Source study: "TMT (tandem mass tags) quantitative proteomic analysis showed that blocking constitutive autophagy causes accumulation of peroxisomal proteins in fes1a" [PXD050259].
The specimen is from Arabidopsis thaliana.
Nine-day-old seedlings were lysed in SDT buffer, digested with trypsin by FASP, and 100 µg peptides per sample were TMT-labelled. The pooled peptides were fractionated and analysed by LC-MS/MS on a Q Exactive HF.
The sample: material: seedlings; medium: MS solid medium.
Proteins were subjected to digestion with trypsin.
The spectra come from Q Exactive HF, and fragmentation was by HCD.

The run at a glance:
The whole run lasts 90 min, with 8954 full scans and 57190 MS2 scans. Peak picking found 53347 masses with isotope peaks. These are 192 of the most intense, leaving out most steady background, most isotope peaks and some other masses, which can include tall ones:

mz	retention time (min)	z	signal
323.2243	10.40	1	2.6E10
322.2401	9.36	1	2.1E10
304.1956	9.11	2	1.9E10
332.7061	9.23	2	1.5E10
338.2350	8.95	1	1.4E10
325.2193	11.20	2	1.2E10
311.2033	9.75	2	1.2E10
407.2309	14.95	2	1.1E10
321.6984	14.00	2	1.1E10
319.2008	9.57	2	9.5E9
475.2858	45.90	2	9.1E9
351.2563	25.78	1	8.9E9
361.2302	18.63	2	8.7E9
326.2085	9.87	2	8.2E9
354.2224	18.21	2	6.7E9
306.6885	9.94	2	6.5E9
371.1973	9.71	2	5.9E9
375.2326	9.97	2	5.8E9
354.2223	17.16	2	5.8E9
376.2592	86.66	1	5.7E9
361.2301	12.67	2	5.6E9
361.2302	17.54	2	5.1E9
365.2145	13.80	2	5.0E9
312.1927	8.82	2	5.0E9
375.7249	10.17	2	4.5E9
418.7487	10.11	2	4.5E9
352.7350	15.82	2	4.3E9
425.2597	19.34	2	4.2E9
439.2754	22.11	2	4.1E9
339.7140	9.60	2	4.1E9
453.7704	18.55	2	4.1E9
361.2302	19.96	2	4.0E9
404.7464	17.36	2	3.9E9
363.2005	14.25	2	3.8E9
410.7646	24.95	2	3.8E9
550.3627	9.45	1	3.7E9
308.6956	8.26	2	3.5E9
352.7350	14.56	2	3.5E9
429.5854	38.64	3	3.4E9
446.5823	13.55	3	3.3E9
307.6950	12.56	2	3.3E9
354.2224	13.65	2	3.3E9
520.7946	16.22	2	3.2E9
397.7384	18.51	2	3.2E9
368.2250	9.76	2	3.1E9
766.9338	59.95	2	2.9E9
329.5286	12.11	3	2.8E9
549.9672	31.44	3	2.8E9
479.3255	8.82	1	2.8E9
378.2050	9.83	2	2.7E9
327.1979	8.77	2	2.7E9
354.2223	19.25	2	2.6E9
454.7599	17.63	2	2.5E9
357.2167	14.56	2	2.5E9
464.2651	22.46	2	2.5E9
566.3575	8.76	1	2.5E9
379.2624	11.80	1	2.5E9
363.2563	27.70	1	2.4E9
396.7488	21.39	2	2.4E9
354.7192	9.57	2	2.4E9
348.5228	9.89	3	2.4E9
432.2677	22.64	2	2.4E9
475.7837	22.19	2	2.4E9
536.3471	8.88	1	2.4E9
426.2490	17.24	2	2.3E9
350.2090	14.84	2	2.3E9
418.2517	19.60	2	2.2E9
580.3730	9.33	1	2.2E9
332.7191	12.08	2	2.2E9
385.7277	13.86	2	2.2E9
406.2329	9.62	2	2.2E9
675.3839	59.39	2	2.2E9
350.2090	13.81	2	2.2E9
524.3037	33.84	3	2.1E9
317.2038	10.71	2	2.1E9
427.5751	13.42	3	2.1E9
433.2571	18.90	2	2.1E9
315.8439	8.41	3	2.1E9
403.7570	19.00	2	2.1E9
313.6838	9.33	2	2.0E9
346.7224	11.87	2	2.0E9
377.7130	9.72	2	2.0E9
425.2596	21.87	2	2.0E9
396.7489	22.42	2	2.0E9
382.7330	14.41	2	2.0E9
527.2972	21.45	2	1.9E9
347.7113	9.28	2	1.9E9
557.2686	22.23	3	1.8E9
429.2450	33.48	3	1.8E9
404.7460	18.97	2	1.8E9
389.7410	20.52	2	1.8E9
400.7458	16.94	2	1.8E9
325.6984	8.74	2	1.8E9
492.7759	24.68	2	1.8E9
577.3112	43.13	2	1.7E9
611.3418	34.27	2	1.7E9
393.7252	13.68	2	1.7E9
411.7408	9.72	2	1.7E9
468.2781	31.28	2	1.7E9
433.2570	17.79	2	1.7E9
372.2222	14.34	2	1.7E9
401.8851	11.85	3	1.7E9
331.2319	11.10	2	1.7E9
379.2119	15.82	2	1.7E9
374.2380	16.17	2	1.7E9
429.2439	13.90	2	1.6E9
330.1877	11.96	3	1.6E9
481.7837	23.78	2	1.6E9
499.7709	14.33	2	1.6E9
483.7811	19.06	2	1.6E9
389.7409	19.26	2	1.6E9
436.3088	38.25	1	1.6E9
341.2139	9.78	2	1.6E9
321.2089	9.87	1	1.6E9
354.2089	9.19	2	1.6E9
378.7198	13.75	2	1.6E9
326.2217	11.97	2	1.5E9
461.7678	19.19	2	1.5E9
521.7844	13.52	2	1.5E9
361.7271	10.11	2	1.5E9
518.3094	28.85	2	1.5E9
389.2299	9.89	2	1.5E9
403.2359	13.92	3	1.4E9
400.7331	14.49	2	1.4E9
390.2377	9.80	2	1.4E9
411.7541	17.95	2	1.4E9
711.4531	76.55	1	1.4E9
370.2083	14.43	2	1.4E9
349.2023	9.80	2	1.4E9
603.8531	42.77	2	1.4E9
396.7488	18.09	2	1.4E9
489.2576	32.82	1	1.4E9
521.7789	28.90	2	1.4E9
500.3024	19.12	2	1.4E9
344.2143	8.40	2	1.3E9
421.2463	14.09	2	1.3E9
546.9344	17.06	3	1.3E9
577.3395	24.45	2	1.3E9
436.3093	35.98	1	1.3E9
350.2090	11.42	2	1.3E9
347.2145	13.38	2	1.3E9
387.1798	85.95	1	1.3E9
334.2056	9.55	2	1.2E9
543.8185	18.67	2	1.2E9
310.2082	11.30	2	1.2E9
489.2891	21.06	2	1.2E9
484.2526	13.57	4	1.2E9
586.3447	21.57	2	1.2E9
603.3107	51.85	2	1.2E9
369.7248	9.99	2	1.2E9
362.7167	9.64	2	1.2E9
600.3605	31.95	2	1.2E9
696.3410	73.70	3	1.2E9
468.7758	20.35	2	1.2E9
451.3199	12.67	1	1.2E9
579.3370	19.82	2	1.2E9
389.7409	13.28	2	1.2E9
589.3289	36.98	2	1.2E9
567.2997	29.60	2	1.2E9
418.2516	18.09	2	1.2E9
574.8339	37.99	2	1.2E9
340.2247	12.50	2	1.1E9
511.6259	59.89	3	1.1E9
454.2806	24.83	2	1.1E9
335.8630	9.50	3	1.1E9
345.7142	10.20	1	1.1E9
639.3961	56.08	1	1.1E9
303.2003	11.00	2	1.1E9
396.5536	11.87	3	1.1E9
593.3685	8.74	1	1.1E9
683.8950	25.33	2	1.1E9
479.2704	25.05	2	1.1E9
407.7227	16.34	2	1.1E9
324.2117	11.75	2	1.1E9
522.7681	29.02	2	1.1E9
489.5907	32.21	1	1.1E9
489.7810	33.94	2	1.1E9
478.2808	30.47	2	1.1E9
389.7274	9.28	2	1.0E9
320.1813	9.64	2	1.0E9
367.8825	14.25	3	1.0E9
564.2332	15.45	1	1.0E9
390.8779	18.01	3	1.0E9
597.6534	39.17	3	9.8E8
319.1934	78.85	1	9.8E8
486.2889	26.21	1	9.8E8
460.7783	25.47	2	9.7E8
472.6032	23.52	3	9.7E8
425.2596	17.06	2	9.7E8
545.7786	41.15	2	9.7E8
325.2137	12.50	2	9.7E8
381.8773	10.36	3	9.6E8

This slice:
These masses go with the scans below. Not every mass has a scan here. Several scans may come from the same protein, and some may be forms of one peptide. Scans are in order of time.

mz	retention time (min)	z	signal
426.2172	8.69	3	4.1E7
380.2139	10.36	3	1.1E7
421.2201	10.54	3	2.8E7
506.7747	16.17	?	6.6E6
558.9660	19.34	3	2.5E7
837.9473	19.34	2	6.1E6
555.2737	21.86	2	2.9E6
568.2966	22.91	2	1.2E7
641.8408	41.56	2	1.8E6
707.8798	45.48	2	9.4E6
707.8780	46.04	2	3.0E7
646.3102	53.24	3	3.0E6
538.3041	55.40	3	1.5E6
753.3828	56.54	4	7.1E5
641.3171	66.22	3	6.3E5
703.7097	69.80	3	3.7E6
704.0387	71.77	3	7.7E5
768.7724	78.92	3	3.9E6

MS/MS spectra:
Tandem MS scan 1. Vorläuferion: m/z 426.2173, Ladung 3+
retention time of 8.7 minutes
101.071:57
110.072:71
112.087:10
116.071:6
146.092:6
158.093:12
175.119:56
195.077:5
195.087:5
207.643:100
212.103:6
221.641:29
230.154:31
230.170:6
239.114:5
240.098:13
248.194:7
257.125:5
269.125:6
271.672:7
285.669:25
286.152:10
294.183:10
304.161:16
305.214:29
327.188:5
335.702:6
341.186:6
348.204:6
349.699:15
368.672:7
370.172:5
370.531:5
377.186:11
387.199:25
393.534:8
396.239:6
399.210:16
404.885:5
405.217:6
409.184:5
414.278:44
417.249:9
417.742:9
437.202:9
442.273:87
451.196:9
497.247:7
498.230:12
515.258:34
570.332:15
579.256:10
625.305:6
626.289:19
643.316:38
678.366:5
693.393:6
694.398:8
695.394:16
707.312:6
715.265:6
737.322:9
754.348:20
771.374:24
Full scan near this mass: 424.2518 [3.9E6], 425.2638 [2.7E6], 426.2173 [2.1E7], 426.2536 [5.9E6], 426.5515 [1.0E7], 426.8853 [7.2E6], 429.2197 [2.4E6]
Peak labels: {"immonium Q": 101.071, "immonium H": 110.072, "immonium R-NH3": 112.087, "y1-NH3": 158.093, "y1": 175.119, "b1^2": 221.641, "b2^2": 285.669, "y2-H2O": 286.152, "y2": 304.161, "tag ion": 305.214, "b3-NH3^2": 341.186, "b3^2": 349.699, "y3-CH4SO": 387.199, "parent-CH4SO^3": 404.885, "b4-NH3^2": 405.217, "y6-H2O^2": 409.184, "a1": 414.278, "b1": 442.273, "y3": 451.196, "y4-CH4SO": 515.258, "b2": 570.332, "y4": 579.256, "y5-CH4SO": 643.316, "y5": 707.312, "y6-CH4SO": 771.374}
Potential peptides:
  [TMTpro]-HQQQM[Oxidation]ER - secure, 99%

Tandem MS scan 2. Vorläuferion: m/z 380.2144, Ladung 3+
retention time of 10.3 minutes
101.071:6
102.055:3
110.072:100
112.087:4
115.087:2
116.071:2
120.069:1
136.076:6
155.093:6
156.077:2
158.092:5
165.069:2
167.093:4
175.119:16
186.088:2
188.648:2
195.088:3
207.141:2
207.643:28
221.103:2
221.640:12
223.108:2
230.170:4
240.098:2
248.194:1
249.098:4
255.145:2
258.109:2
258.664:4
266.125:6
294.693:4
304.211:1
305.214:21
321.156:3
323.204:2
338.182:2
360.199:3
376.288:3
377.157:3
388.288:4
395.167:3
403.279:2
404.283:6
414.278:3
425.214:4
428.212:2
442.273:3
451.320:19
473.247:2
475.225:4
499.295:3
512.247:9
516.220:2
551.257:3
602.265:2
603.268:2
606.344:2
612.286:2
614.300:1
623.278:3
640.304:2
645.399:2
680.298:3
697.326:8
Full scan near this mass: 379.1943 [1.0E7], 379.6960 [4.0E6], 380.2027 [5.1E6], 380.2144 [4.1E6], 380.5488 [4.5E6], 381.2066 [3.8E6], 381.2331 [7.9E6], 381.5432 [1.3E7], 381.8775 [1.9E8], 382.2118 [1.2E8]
Peak labels: {"immonium Q": 101.071, "immonium E": 102.055, "immonium H": 110.072, "b2-NH3": 249.098, "b2": 266.125, "y2^2": 294.693, "tag ion": 305.214, "y3^2": 323.204, "b3-H2O": 377.157, "b3": 395.167, "y1": 451.320, "b5": 551.257, "y3": 645.399}
Potential peptides:
  HQEVGHK[TMTpro] - probable, 95%

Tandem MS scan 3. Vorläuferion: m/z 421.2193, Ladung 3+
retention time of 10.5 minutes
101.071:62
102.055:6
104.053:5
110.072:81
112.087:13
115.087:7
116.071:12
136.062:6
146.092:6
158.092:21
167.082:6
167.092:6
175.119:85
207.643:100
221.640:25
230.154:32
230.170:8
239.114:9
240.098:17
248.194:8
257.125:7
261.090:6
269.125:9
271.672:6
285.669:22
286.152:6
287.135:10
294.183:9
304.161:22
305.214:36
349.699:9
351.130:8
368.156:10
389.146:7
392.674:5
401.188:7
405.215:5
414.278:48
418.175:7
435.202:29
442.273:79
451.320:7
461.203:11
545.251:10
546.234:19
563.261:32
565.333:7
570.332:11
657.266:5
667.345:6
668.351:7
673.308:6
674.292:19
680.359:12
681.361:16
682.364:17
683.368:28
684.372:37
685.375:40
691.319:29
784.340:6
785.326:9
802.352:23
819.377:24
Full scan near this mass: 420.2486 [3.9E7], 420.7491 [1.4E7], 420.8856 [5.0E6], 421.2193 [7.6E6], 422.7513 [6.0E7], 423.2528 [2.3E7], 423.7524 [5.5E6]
Peak labels: {"immonium Q": 101.071, "immonium E": 102.055, "immonium M": 104.053, "immonium H": 110.072, "immonium R-NH3": 112.087, "y1-NH3": 158.092, "y1": 175.119, "b1^2": 221.640, "int(QQ)": 257.125, "int(ME)": 261.090, "b2^2": 285.669, "y2-H2O": 286.152, "y2-NH3": 287.135, "y2": 304.161, "tag ion": 305.214, "b3^2": 349.699, "int(QME)": 389.146, "y6-H2O^2": 401.188, "b4-NH3^2": 405.215, "a1": 414.278, "y3-NH3": 418.175, "y3": 435.202, "b1": 442.273, "y4-H2O": 545.251, "y4-NH3": 546.234, "y4": 563.261, "b2": 570.332, "y5-H2O": 673.308, "y5-NH3": 674.292, "b3-NH3": 681.361, "b3-NH3 13C": 682.364, "y5": 691.319, "y6-NH3": 802.352, "y6": 819.377}
Potential peptides:
  [TMTpro]-HQQQMER via the M+1 peak - secure, 99%

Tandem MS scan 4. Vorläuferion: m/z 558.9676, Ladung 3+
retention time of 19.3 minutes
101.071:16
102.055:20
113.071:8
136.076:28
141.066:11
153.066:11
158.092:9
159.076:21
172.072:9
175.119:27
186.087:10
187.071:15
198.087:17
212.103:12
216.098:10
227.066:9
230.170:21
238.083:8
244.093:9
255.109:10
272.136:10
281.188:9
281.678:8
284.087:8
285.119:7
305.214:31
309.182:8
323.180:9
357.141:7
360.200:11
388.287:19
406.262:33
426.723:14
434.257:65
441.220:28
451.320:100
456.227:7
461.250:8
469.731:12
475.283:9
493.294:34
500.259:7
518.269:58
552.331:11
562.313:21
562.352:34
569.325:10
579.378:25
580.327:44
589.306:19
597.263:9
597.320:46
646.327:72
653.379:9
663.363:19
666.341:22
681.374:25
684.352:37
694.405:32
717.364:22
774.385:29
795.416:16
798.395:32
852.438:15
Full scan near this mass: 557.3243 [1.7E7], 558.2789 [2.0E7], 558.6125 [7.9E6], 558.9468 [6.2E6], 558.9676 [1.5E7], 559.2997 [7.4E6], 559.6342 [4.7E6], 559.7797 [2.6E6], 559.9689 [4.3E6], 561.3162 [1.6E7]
Peak labels: {"immonium Q": 101.071, "immonium E": 102.055, "y2-NH3^2": 281.678, "tag ion": 305.214, "b1": 406.262, "y1": 451.320, "b2-H2O": 475.283, "b2": 493.294, "a3": 552.331, "b3-H2O": 562.313, "y2-NH3": 562.352, "y2": 579.378, "b3": 580.327, "a4": 653.379, "b4-H2O": 663.363, "b4": 681.374, "y3": 694.405, "b5": 795.416, "b6": 852.438}
Potential peptides:
  [TMTpro]-TSSTNGEDQK[TMTpro] - probable, 90%
Probable second peptide in the scan: [TMTpro]-EYSNTGAGAGTANR [z=3] - y1 175.119, y3 360.200, y4 461.250, y5 518.269, y6 589.306, b2 597.320, y7 646.327, b3 684.352, y8 717.364, y9 774.385, b4 798.395

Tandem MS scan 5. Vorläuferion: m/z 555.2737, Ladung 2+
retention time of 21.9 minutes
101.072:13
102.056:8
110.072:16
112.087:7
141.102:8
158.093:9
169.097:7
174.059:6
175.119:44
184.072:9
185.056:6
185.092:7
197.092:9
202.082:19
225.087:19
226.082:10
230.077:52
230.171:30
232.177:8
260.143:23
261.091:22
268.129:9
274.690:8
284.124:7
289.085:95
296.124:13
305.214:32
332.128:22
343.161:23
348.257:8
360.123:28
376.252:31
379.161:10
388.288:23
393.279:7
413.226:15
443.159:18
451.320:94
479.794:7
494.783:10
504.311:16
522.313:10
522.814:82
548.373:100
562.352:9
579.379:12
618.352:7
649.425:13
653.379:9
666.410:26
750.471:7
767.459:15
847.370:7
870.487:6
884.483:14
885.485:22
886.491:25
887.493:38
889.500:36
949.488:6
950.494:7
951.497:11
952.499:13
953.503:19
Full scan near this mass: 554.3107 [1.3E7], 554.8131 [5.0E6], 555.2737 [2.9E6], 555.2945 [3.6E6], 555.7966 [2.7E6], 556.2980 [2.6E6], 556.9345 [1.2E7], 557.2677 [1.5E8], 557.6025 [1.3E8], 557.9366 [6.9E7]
Peak labels: {"b1": 174.059, "a2": 261.091, "b2": 289.085, "tag ion": 305.214, "y1": 451.320, "y2": 548.373, "y3": 649.425}
Potential peptides:
  [Acetyl]-MDDGTPK[TMTpro] - uncertain, 60%
  something else - uncertain, 40%

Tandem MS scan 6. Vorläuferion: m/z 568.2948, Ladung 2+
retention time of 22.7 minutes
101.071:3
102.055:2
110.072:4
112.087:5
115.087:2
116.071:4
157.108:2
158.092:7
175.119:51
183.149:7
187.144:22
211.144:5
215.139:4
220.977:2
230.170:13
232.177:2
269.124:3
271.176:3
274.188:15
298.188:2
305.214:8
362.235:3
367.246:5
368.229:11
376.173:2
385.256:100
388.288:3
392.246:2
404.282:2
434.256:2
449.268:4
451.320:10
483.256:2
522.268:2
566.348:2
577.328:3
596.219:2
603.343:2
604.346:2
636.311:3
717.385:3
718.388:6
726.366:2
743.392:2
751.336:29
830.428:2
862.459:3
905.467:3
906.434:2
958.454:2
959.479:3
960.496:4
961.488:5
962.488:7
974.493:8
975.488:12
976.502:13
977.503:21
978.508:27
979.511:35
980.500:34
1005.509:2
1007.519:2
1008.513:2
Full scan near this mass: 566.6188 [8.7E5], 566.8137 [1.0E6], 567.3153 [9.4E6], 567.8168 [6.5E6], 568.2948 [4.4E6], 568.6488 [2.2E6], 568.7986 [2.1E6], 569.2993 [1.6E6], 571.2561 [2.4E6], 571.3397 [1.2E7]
Peak labels: {"immonium R-NH3": 112.087, "y1-H2O": 157.108, "y1-NH3": 158.092, "y1": 175.119, "y2-NH3": 271.176, "tag ion": 305.214, "b1": 362.235, "y3-H2O": 367.246, "y3-NH3": 368.229, "y3": 385.256, "y4-NH3": 483.256, "b2": 522.268, "b3": 636.311, "b4": 751.336}
Potential peptides:
  [TMTpro]-GC[Carbamidomethyl]NDPIR - probable, 95%

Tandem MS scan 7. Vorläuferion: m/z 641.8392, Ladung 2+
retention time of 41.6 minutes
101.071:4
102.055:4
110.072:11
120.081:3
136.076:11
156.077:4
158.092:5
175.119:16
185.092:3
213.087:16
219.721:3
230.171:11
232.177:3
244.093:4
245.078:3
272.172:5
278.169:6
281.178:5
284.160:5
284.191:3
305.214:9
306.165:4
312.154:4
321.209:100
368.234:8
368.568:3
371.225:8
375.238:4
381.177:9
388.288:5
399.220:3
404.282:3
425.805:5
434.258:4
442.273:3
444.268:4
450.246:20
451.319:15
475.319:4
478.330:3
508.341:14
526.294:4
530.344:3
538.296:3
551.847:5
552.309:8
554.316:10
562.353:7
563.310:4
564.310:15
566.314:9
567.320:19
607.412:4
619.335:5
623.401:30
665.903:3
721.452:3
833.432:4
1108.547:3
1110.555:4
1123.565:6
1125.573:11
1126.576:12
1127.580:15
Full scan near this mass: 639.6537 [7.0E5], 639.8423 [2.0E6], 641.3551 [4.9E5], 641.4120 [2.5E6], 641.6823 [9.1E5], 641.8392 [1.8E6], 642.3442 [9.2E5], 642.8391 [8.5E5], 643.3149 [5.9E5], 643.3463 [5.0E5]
Peak labels: {"immonium Q": 101.071, "immonium E": 102.055, "immonium F": 120.081, "y1-NH3": 158.092, "y1": 175.119, "tag ion": 305.214, "b1": 434.258, "y3": 450.246, "b3": 619.335, "b5": 833.432, "b7": 1108.547}
Potential peptides:
  [TMTpro]-ENAVDQFR - probable, 90%

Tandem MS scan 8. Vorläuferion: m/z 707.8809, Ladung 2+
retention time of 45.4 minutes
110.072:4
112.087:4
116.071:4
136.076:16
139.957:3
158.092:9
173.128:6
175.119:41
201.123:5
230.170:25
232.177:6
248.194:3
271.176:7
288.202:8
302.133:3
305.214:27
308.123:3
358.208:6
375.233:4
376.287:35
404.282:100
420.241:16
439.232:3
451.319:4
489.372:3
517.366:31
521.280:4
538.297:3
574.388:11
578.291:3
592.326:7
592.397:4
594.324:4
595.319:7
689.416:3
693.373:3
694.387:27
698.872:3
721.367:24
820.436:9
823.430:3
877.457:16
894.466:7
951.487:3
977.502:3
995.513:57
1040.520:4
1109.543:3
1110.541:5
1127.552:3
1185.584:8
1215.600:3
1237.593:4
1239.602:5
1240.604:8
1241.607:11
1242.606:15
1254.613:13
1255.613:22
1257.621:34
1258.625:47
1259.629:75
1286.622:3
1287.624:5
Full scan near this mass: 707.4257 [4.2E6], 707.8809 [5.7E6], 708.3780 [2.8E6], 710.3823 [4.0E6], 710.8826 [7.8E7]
Peak labels: {"immonium R-NH3": 112.087, "immonium Y": 136.076, "y1-NH3": 158.092, "y1": 175.119, "y2-NH3": 271.176, "y2": 288.202, "int(TAE)": 302.133, "tag ion": 305.214, "int(GYS)": 308.123, "y3-NH3": 358.208, "y3": 375.233, "b1": 420.241, "y4": 538.297, "y5-NH3": 578.291, "b3": 592.326, "y5": 595.319, "a4": 693.373, "y6": 694.387, "parent-H2O^2": 698.872, "b4": 721.367, "b5": 820.436, "y7": 823.430, "b6": 877.457, "y8": 894.466, "y9-H2O": 977.502, "y9": 995.513, "b7": 1040.520, "b8-H2O": 1109.543, "b8": 1127.552}
Potential peptides:
  [TMTpro]-DTAEVGYSLR - secure, 99%

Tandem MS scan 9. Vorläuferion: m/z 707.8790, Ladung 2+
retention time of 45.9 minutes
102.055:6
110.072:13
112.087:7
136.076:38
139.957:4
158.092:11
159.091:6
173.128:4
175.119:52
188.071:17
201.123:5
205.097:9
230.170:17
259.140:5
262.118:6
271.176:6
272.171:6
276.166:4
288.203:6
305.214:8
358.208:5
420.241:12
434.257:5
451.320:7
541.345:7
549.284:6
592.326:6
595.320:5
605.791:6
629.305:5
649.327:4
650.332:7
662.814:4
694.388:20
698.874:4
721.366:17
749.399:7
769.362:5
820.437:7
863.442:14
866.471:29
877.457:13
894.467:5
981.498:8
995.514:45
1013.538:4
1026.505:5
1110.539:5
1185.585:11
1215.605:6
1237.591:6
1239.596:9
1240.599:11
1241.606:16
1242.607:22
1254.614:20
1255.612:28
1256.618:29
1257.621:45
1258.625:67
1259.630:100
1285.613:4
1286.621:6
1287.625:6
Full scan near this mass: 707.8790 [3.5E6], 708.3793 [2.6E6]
The same precursor as scan 8. The peaks in common include scan 8's b5, b6, y1, y2, y5, y6, y8 and y9.
Peak labels: {"immonium E": 102.055, "immonium R-NH3": 112.087, "immonium Y": 136.076, "y1-NH3": 158.092, "y1": 175.119, "y2-NH3": 271.176, "y2": 288.203, "tag ion": 305.214, "y3-NH3": 358.208, "b1": 420.241, "b3": 592.326, "y5": 595.320, "y6": 694.388, "parent-H2O^2": 698.874, "b4": 721.366, "b5": 820.437, "b6": 877.457, "y8": 894.467, "y9": 995.514}
Potential peptides:
  [TMTpro]-DTAEVGYSLR - secure, 99%

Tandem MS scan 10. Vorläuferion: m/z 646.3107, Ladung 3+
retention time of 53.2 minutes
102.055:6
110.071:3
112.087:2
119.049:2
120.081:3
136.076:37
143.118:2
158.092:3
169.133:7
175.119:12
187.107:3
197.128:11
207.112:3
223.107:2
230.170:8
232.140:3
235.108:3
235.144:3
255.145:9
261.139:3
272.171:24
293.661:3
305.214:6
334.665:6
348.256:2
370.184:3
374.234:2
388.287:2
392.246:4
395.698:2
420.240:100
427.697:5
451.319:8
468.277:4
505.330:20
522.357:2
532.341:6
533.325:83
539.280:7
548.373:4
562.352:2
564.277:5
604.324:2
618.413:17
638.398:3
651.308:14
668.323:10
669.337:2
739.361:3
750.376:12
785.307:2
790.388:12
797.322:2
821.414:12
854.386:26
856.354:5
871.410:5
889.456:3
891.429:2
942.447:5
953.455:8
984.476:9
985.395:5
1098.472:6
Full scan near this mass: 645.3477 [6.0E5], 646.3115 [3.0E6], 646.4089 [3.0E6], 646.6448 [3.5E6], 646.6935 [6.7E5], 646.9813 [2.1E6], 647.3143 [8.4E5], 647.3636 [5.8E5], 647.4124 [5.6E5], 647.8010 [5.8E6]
Peak labels: {"immonium E": 102.055, "immonium R-NH3": 112.087, "immonium Y": 136.076, "y1-NH3": 158.092, "y1": 175.119, "y2-NH3": 255.145, "y2": 272.171, "tag ion": 305.214, "b1": 392.246, "b2": 539.280, "y4": 564.277, "b3-CH4SO": 604.324, "y5": 651.308, "b3": 668.323, "b4": 739.361, "y6": 750.376, "b5-CH4SO": 790.388, "y7": 821.414, "b5": 854.386, "b6-CH4SO": 889.456, "b6": 953.455, "y8": 984.476}
Potential peptides:
  [TMTpro]-SM[Oxidation]EADVYAVSYEPR - probable, 90%

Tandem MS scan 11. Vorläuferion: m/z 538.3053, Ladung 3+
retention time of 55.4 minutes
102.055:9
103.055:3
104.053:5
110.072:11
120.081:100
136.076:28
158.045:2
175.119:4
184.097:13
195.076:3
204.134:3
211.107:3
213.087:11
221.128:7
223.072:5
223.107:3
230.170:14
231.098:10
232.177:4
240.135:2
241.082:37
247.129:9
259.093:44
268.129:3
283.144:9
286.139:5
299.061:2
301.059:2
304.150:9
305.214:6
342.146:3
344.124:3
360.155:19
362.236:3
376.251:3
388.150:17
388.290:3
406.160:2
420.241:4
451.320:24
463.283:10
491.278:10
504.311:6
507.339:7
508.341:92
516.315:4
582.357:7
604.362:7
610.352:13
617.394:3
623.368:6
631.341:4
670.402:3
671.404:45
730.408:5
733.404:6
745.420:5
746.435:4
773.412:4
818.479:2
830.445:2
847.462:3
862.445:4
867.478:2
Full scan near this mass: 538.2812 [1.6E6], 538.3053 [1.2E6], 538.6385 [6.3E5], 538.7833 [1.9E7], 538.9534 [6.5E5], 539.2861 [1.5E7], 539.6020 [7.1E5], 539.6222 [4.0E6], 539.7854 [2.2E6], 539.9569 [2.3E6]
Peak labels: {"immonium E": 102.055, "immonium H": 110.072, "y1": 175.119, "tag ion": 305.214, "b1": 376.251, "b2": 504.311, "y4": 516.315, "b3": 617.394, "y5": 631.341, "y6": 730.408, "b4": 746.435}
Potential peptides:
  [TMTpro]-AQLEHVDEVLR - probable, 90%

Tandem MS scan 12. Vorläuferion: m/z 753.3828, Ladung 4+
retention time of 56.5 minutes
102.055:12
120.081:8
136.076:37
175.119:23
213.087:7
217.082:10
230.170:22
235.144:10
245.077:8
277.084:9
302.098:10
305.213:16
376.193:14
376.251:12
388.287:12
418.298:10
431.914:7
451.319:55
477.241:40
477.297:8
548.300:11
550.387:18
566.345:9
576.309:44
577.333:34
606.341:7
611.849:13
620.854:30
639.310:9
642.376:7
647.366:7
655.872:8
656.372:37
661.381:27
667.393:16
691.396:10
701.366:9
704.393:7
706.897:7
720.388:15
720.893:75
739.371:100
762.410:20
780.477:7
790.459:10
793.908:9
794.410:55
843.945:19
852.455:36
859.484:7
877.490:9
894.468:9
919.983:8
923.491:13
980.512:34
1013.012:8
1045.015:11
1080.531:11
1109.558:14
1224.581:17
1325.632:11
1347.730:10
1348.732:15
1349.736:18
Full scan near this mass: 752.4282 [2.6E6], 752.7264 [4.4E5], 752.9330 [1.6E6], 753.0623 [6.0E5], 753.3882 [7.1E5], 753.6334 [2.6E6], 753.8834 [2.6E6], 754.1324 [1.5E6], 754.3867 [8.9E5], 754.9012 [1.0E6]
Peak labels: nothing assigned
Potential peptides: unidentified

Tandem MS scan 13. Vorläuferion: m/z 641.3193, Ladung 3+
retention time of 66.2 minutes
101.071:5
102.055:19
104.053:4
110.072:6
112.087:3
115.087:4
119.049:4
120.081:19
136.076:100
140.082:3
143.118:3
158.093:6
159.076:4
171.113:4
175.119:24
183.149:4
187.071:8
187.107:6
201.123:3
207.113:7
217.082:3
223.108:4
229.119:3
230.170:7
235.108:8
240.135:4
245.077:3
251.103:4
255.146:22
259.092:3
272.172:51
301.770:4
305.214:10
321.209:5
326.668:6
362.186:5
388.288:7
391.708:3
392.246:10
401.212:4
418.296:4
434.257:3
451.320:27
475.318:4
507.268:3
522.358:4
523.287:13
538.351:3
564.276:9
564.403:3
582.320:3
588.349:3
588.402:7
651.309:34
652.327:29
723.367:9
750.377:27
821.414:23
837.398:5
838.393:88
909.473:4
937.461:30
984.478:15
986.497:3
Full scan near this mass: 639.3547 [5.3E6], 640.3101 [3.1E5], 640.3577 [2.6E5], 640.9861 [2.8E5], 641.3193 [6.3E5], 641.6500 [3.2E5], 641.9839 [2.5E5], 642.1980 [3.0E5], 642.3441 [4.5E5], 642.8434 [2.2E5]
Peak labels: {"immonium E": 102.055, "immonium M": 104.053, "immonium R-NH3": 112.087, "immonium Y": 136.076, "int(AV-CO)": 143.118, "y1-NH3": 158.093, "int(AD-CO)": 159.076, "int(AV)": 171.113, "y1": 175.119, "int(AD)": 187.071, "int(VS)": 187.107, "int(YA-CO)": 207.113, "int(SY-CO)": 223.108, "int(YA)": 235.108, "int(SY)": 251.103, "y2-NH3": 255.146, "y2": 272.172, "tag ion": 305.214, "b1": 392.246, "y3": 401.212, "b2": 523.287, "y4": 564.276, "y5": 651.309, "b3": 652.327, "b4": 723.367, "y6": 750.377, "y7": 821.414, "b5": 838.393, "b6": 937.461, "y8": 984.478}
Potential peptides:
  [TMTpro]-SMEADVYAVSYEPR via the M+1 peak - secure, 99%

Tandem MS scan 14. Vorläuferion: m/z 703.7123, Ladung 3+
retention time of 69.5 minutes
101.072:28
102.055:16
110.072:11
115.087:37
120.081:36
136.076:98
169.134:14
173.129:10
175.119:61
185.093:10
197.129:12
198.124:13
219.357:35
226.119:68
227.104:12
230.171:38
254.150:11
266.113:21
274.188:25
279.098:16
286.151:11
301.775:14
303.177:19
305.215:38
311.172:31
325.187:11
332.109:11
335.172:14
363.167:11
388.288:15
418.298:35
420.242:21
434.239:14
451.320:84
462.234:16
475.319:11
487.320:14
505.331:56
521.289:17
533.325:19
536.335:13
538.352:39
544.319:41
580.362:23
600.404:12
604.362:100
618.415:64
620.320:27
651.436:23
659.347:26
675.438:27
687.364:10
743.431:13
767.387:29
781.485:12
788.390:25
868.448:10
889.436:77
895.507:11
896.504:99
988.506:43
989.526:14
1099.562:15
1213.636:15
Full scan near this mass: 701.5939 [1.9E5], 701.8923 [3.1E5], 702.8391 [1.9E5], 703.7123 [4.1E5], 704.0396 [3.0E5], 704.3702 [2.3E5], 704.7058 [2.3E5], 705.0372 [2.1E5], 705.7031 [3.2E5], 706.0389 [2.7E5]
Peak labels: {"immonium Q": 101.072, "immonium E": 102.055, "immonium Y": 136.076, "y1": 175.119, "y2-NH3": 286.151, "y2": 303.177, "tag ion": 305.215, "int(PQV)": 325.187, "b1": 418.298, "b2-H2O": 487.320, "b2": 505.331, "y4": 544.319, "b3-H2O": 600.404, "b3": 618.415, "y5": 659.347, "b4": 781.485, "y6": 788.390, "y7": 889.436, "b5": 896.504, "y8": 988.506}
Potential peptides:
  [TMTpro]-LSIYDPQVTEDQIQR - secure, 99%

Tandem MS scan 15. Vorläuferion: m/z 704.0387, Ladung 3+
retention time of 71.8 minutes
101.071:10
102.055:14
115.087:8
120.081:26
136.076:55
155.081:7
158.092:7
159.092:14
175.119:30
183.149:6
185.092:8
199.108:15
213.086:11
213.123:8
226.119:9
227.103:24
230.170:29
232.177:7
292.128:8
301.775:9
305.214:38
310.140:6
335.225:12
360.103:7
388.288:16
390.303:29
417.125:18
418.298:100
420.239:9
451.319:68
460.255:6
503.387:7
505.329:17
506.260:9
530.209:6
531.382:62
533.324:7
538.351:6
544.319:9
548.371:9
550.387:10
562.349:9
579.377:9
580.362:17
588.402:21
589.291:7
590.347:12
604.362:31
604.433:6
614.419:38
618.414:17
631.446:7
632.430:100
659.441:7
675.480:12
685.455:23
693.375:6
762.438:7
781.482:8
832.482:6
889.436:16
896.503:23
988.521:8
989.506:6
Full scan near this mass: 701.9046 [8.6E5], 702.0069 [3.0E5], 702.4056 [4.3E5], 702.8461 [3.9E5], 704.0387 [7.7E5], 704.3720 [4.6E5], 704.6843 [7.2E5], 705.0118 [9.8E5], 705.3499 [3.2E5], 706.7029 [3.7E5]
Compared with scan 14, this peptide measures about 0.98 Da heavier. Recurring here: scan 14's b1, b2, b3, b4, b5, y1, y4 and y7.
Peak labels: {"immonium Q": 101.071, "immonium E": 102.055, "immonium Y": 136.076, "y1-NH3": 158.092, "y1": 175.119, "tag ion": 305.214, "a1": 390.303, "b1": 418.298, "b2": 505.329, "y4": 544.319, "b3": 618.414, "b4": 781.482, "y7": 889.436, "b5": 896.503}
Potential peptides:
  [TMTpro]-LSIYDPQ[Deamidated]VTEDQIQR - uncertain, 60%
  [TMTpro]-LSIYDPQVTEDQIQR via the M+1 peak - outside chance, 30%

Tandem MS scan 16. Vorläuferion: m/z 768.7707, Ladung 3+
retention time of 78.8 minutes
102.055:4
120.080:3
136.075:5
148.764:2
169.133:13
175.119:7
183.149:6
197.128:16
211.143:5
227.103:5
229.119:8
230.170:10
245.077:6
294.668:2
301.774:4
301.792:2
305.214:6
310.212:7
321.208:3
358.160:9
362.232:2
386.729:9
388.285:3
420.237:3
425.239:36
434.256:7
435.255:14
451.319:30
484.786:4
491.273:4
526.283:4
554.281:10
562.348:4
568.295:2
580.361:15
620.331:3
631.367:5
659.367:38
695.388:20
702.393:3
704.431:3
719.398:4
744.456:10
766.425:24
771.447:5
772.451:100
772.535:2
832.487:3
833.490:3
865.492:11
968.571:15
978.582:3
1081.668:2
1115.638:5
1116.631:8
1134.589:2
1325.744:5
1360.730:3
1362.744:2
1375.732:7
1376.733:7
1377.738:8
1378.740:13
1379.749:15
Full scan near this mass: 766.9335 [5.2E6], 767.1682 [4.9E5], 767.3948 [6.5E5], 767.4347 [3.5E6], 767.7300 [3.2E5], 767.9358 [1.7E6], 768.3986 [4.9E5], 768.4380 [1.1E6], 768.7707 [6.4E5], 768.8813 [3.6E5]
Peak labels: {"immonium E": 102.055, "int(PV-CO)": 169.133, "int(LP-CO)": 183.149, "int(PV)": 197.128, "int(LP)": 211.143, "int(LD)": 229.119, "int(DE)": 245.077, "tag ion": 305.214, "int(LPV)": 310.212, "int(LDE)": 358.160, "int(PVLD)": 425.239, "b1": 434.256, "y1": 451.319, "b2": 491.273, "int(PVLDE)": 554.281, "y2-H2O": 562.348, "y2": 580.361, "a4": 631.367, "b4": 659.367, "y3": 695.388, "a5": 744.456, "y4": 766.425, "b5": 772.451, "y5": 865.492, "b7": 968.571, "y6": 978.582}
Potential peptides:
  [TMTpro]-EGPALPVLDEIVADEK[TMTpro] via the M+1 peak - secure, 99%

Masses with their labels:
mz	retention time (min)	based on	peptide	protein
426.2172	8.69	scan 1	[TMTpro]-HQQQM[Oxidation]ER	MSRA3
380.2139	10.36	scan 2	HQEVGHK[TMTpro]	CCOAOMT1
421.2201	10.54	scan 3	[TMTpro]-HQQQMER via the M+1 peak	MSRA3
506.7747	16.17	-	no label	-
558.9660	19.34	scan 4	[TMTpro]-TSSTNGEDQK[TMTpro]	CCOAOMT1
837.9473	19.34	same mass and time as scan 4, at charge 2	[TMTpro]-TSSTNGEDQK[TMTpro]	CCOAOMT1
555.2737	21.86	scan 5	[Acetyl]-MDDGTPK[TMTpro] (uncertain)	Nucleoside diphosphate kinase (F4JPD8), if the peptide is right
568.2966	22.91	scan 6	[TMTpro]-GC[Carbamidomethyl]NDPIR	MSRA3 (or a close relative)
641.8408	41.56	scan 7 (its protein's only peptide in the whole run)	[TMTpro]-ENAVDQFR	RH57 (rests on one peptide)
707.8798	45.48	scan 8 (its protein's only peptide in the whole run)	[TMTpro]-DTAEVGYSLR	CYP28 (rests on one peptide)
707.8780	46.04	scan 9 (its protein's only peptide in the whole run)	[TMTpro]-DTAEVGYSLR	CYP28 (rests on one peptide)
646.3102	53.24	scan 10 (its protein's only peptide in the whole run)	[TMTpro]-SM[Oxidation]EADVYAVSYEPR	Ribosomal L18p/L5e family protein (A0A5S9XEB4) (rests on one peptide)
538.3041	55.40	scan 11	[TMTpro]-AQLEHVDEVLR	Nucleoside diphosphate kinase (F4JPD8)
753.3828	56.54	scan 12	no label	-
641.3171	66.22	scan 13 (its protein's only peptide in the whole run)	[TMTpro]-SMEADVYAVSYEPR via the M+1 peak	Ribosomal L18p/L5e family protein (A0A5S9XEB4) (rests on one peptide)
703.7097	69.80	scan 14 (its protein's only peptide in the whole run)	[TMTpro]-LSIYDPQVTEDQIQR	UGD2 (rests on one peptide)
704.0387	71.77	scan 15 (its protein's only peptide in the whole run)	[TMTpro]-LSIYDPQ[Deamidated]VTEDQIQR (uncertain)	UGD2 (rests on one peptide)
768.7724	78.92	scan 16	[TMTpro]-EGPALPVLDEIVADEK[TMTpro] via the M+1 peak	CCOAOMT1

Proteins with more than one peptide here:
- Scans 1, 3 and 6: 2 peptides of Peptide methionine sulfoxide reductase A3 (MSRA3, Q9LY14). These scans cover residues 149-155 and 193-199 of its 202 residues. 1 of the peptides could also come from a close relative.
- Scans 2, 4 and 16: 3 peptides of Caffeoyl-CoA O-methyltransferase 1 (CCOAOMT1, O49499). These scans cover residues 11-20, 27-33 and 149-164 of its 259 residues.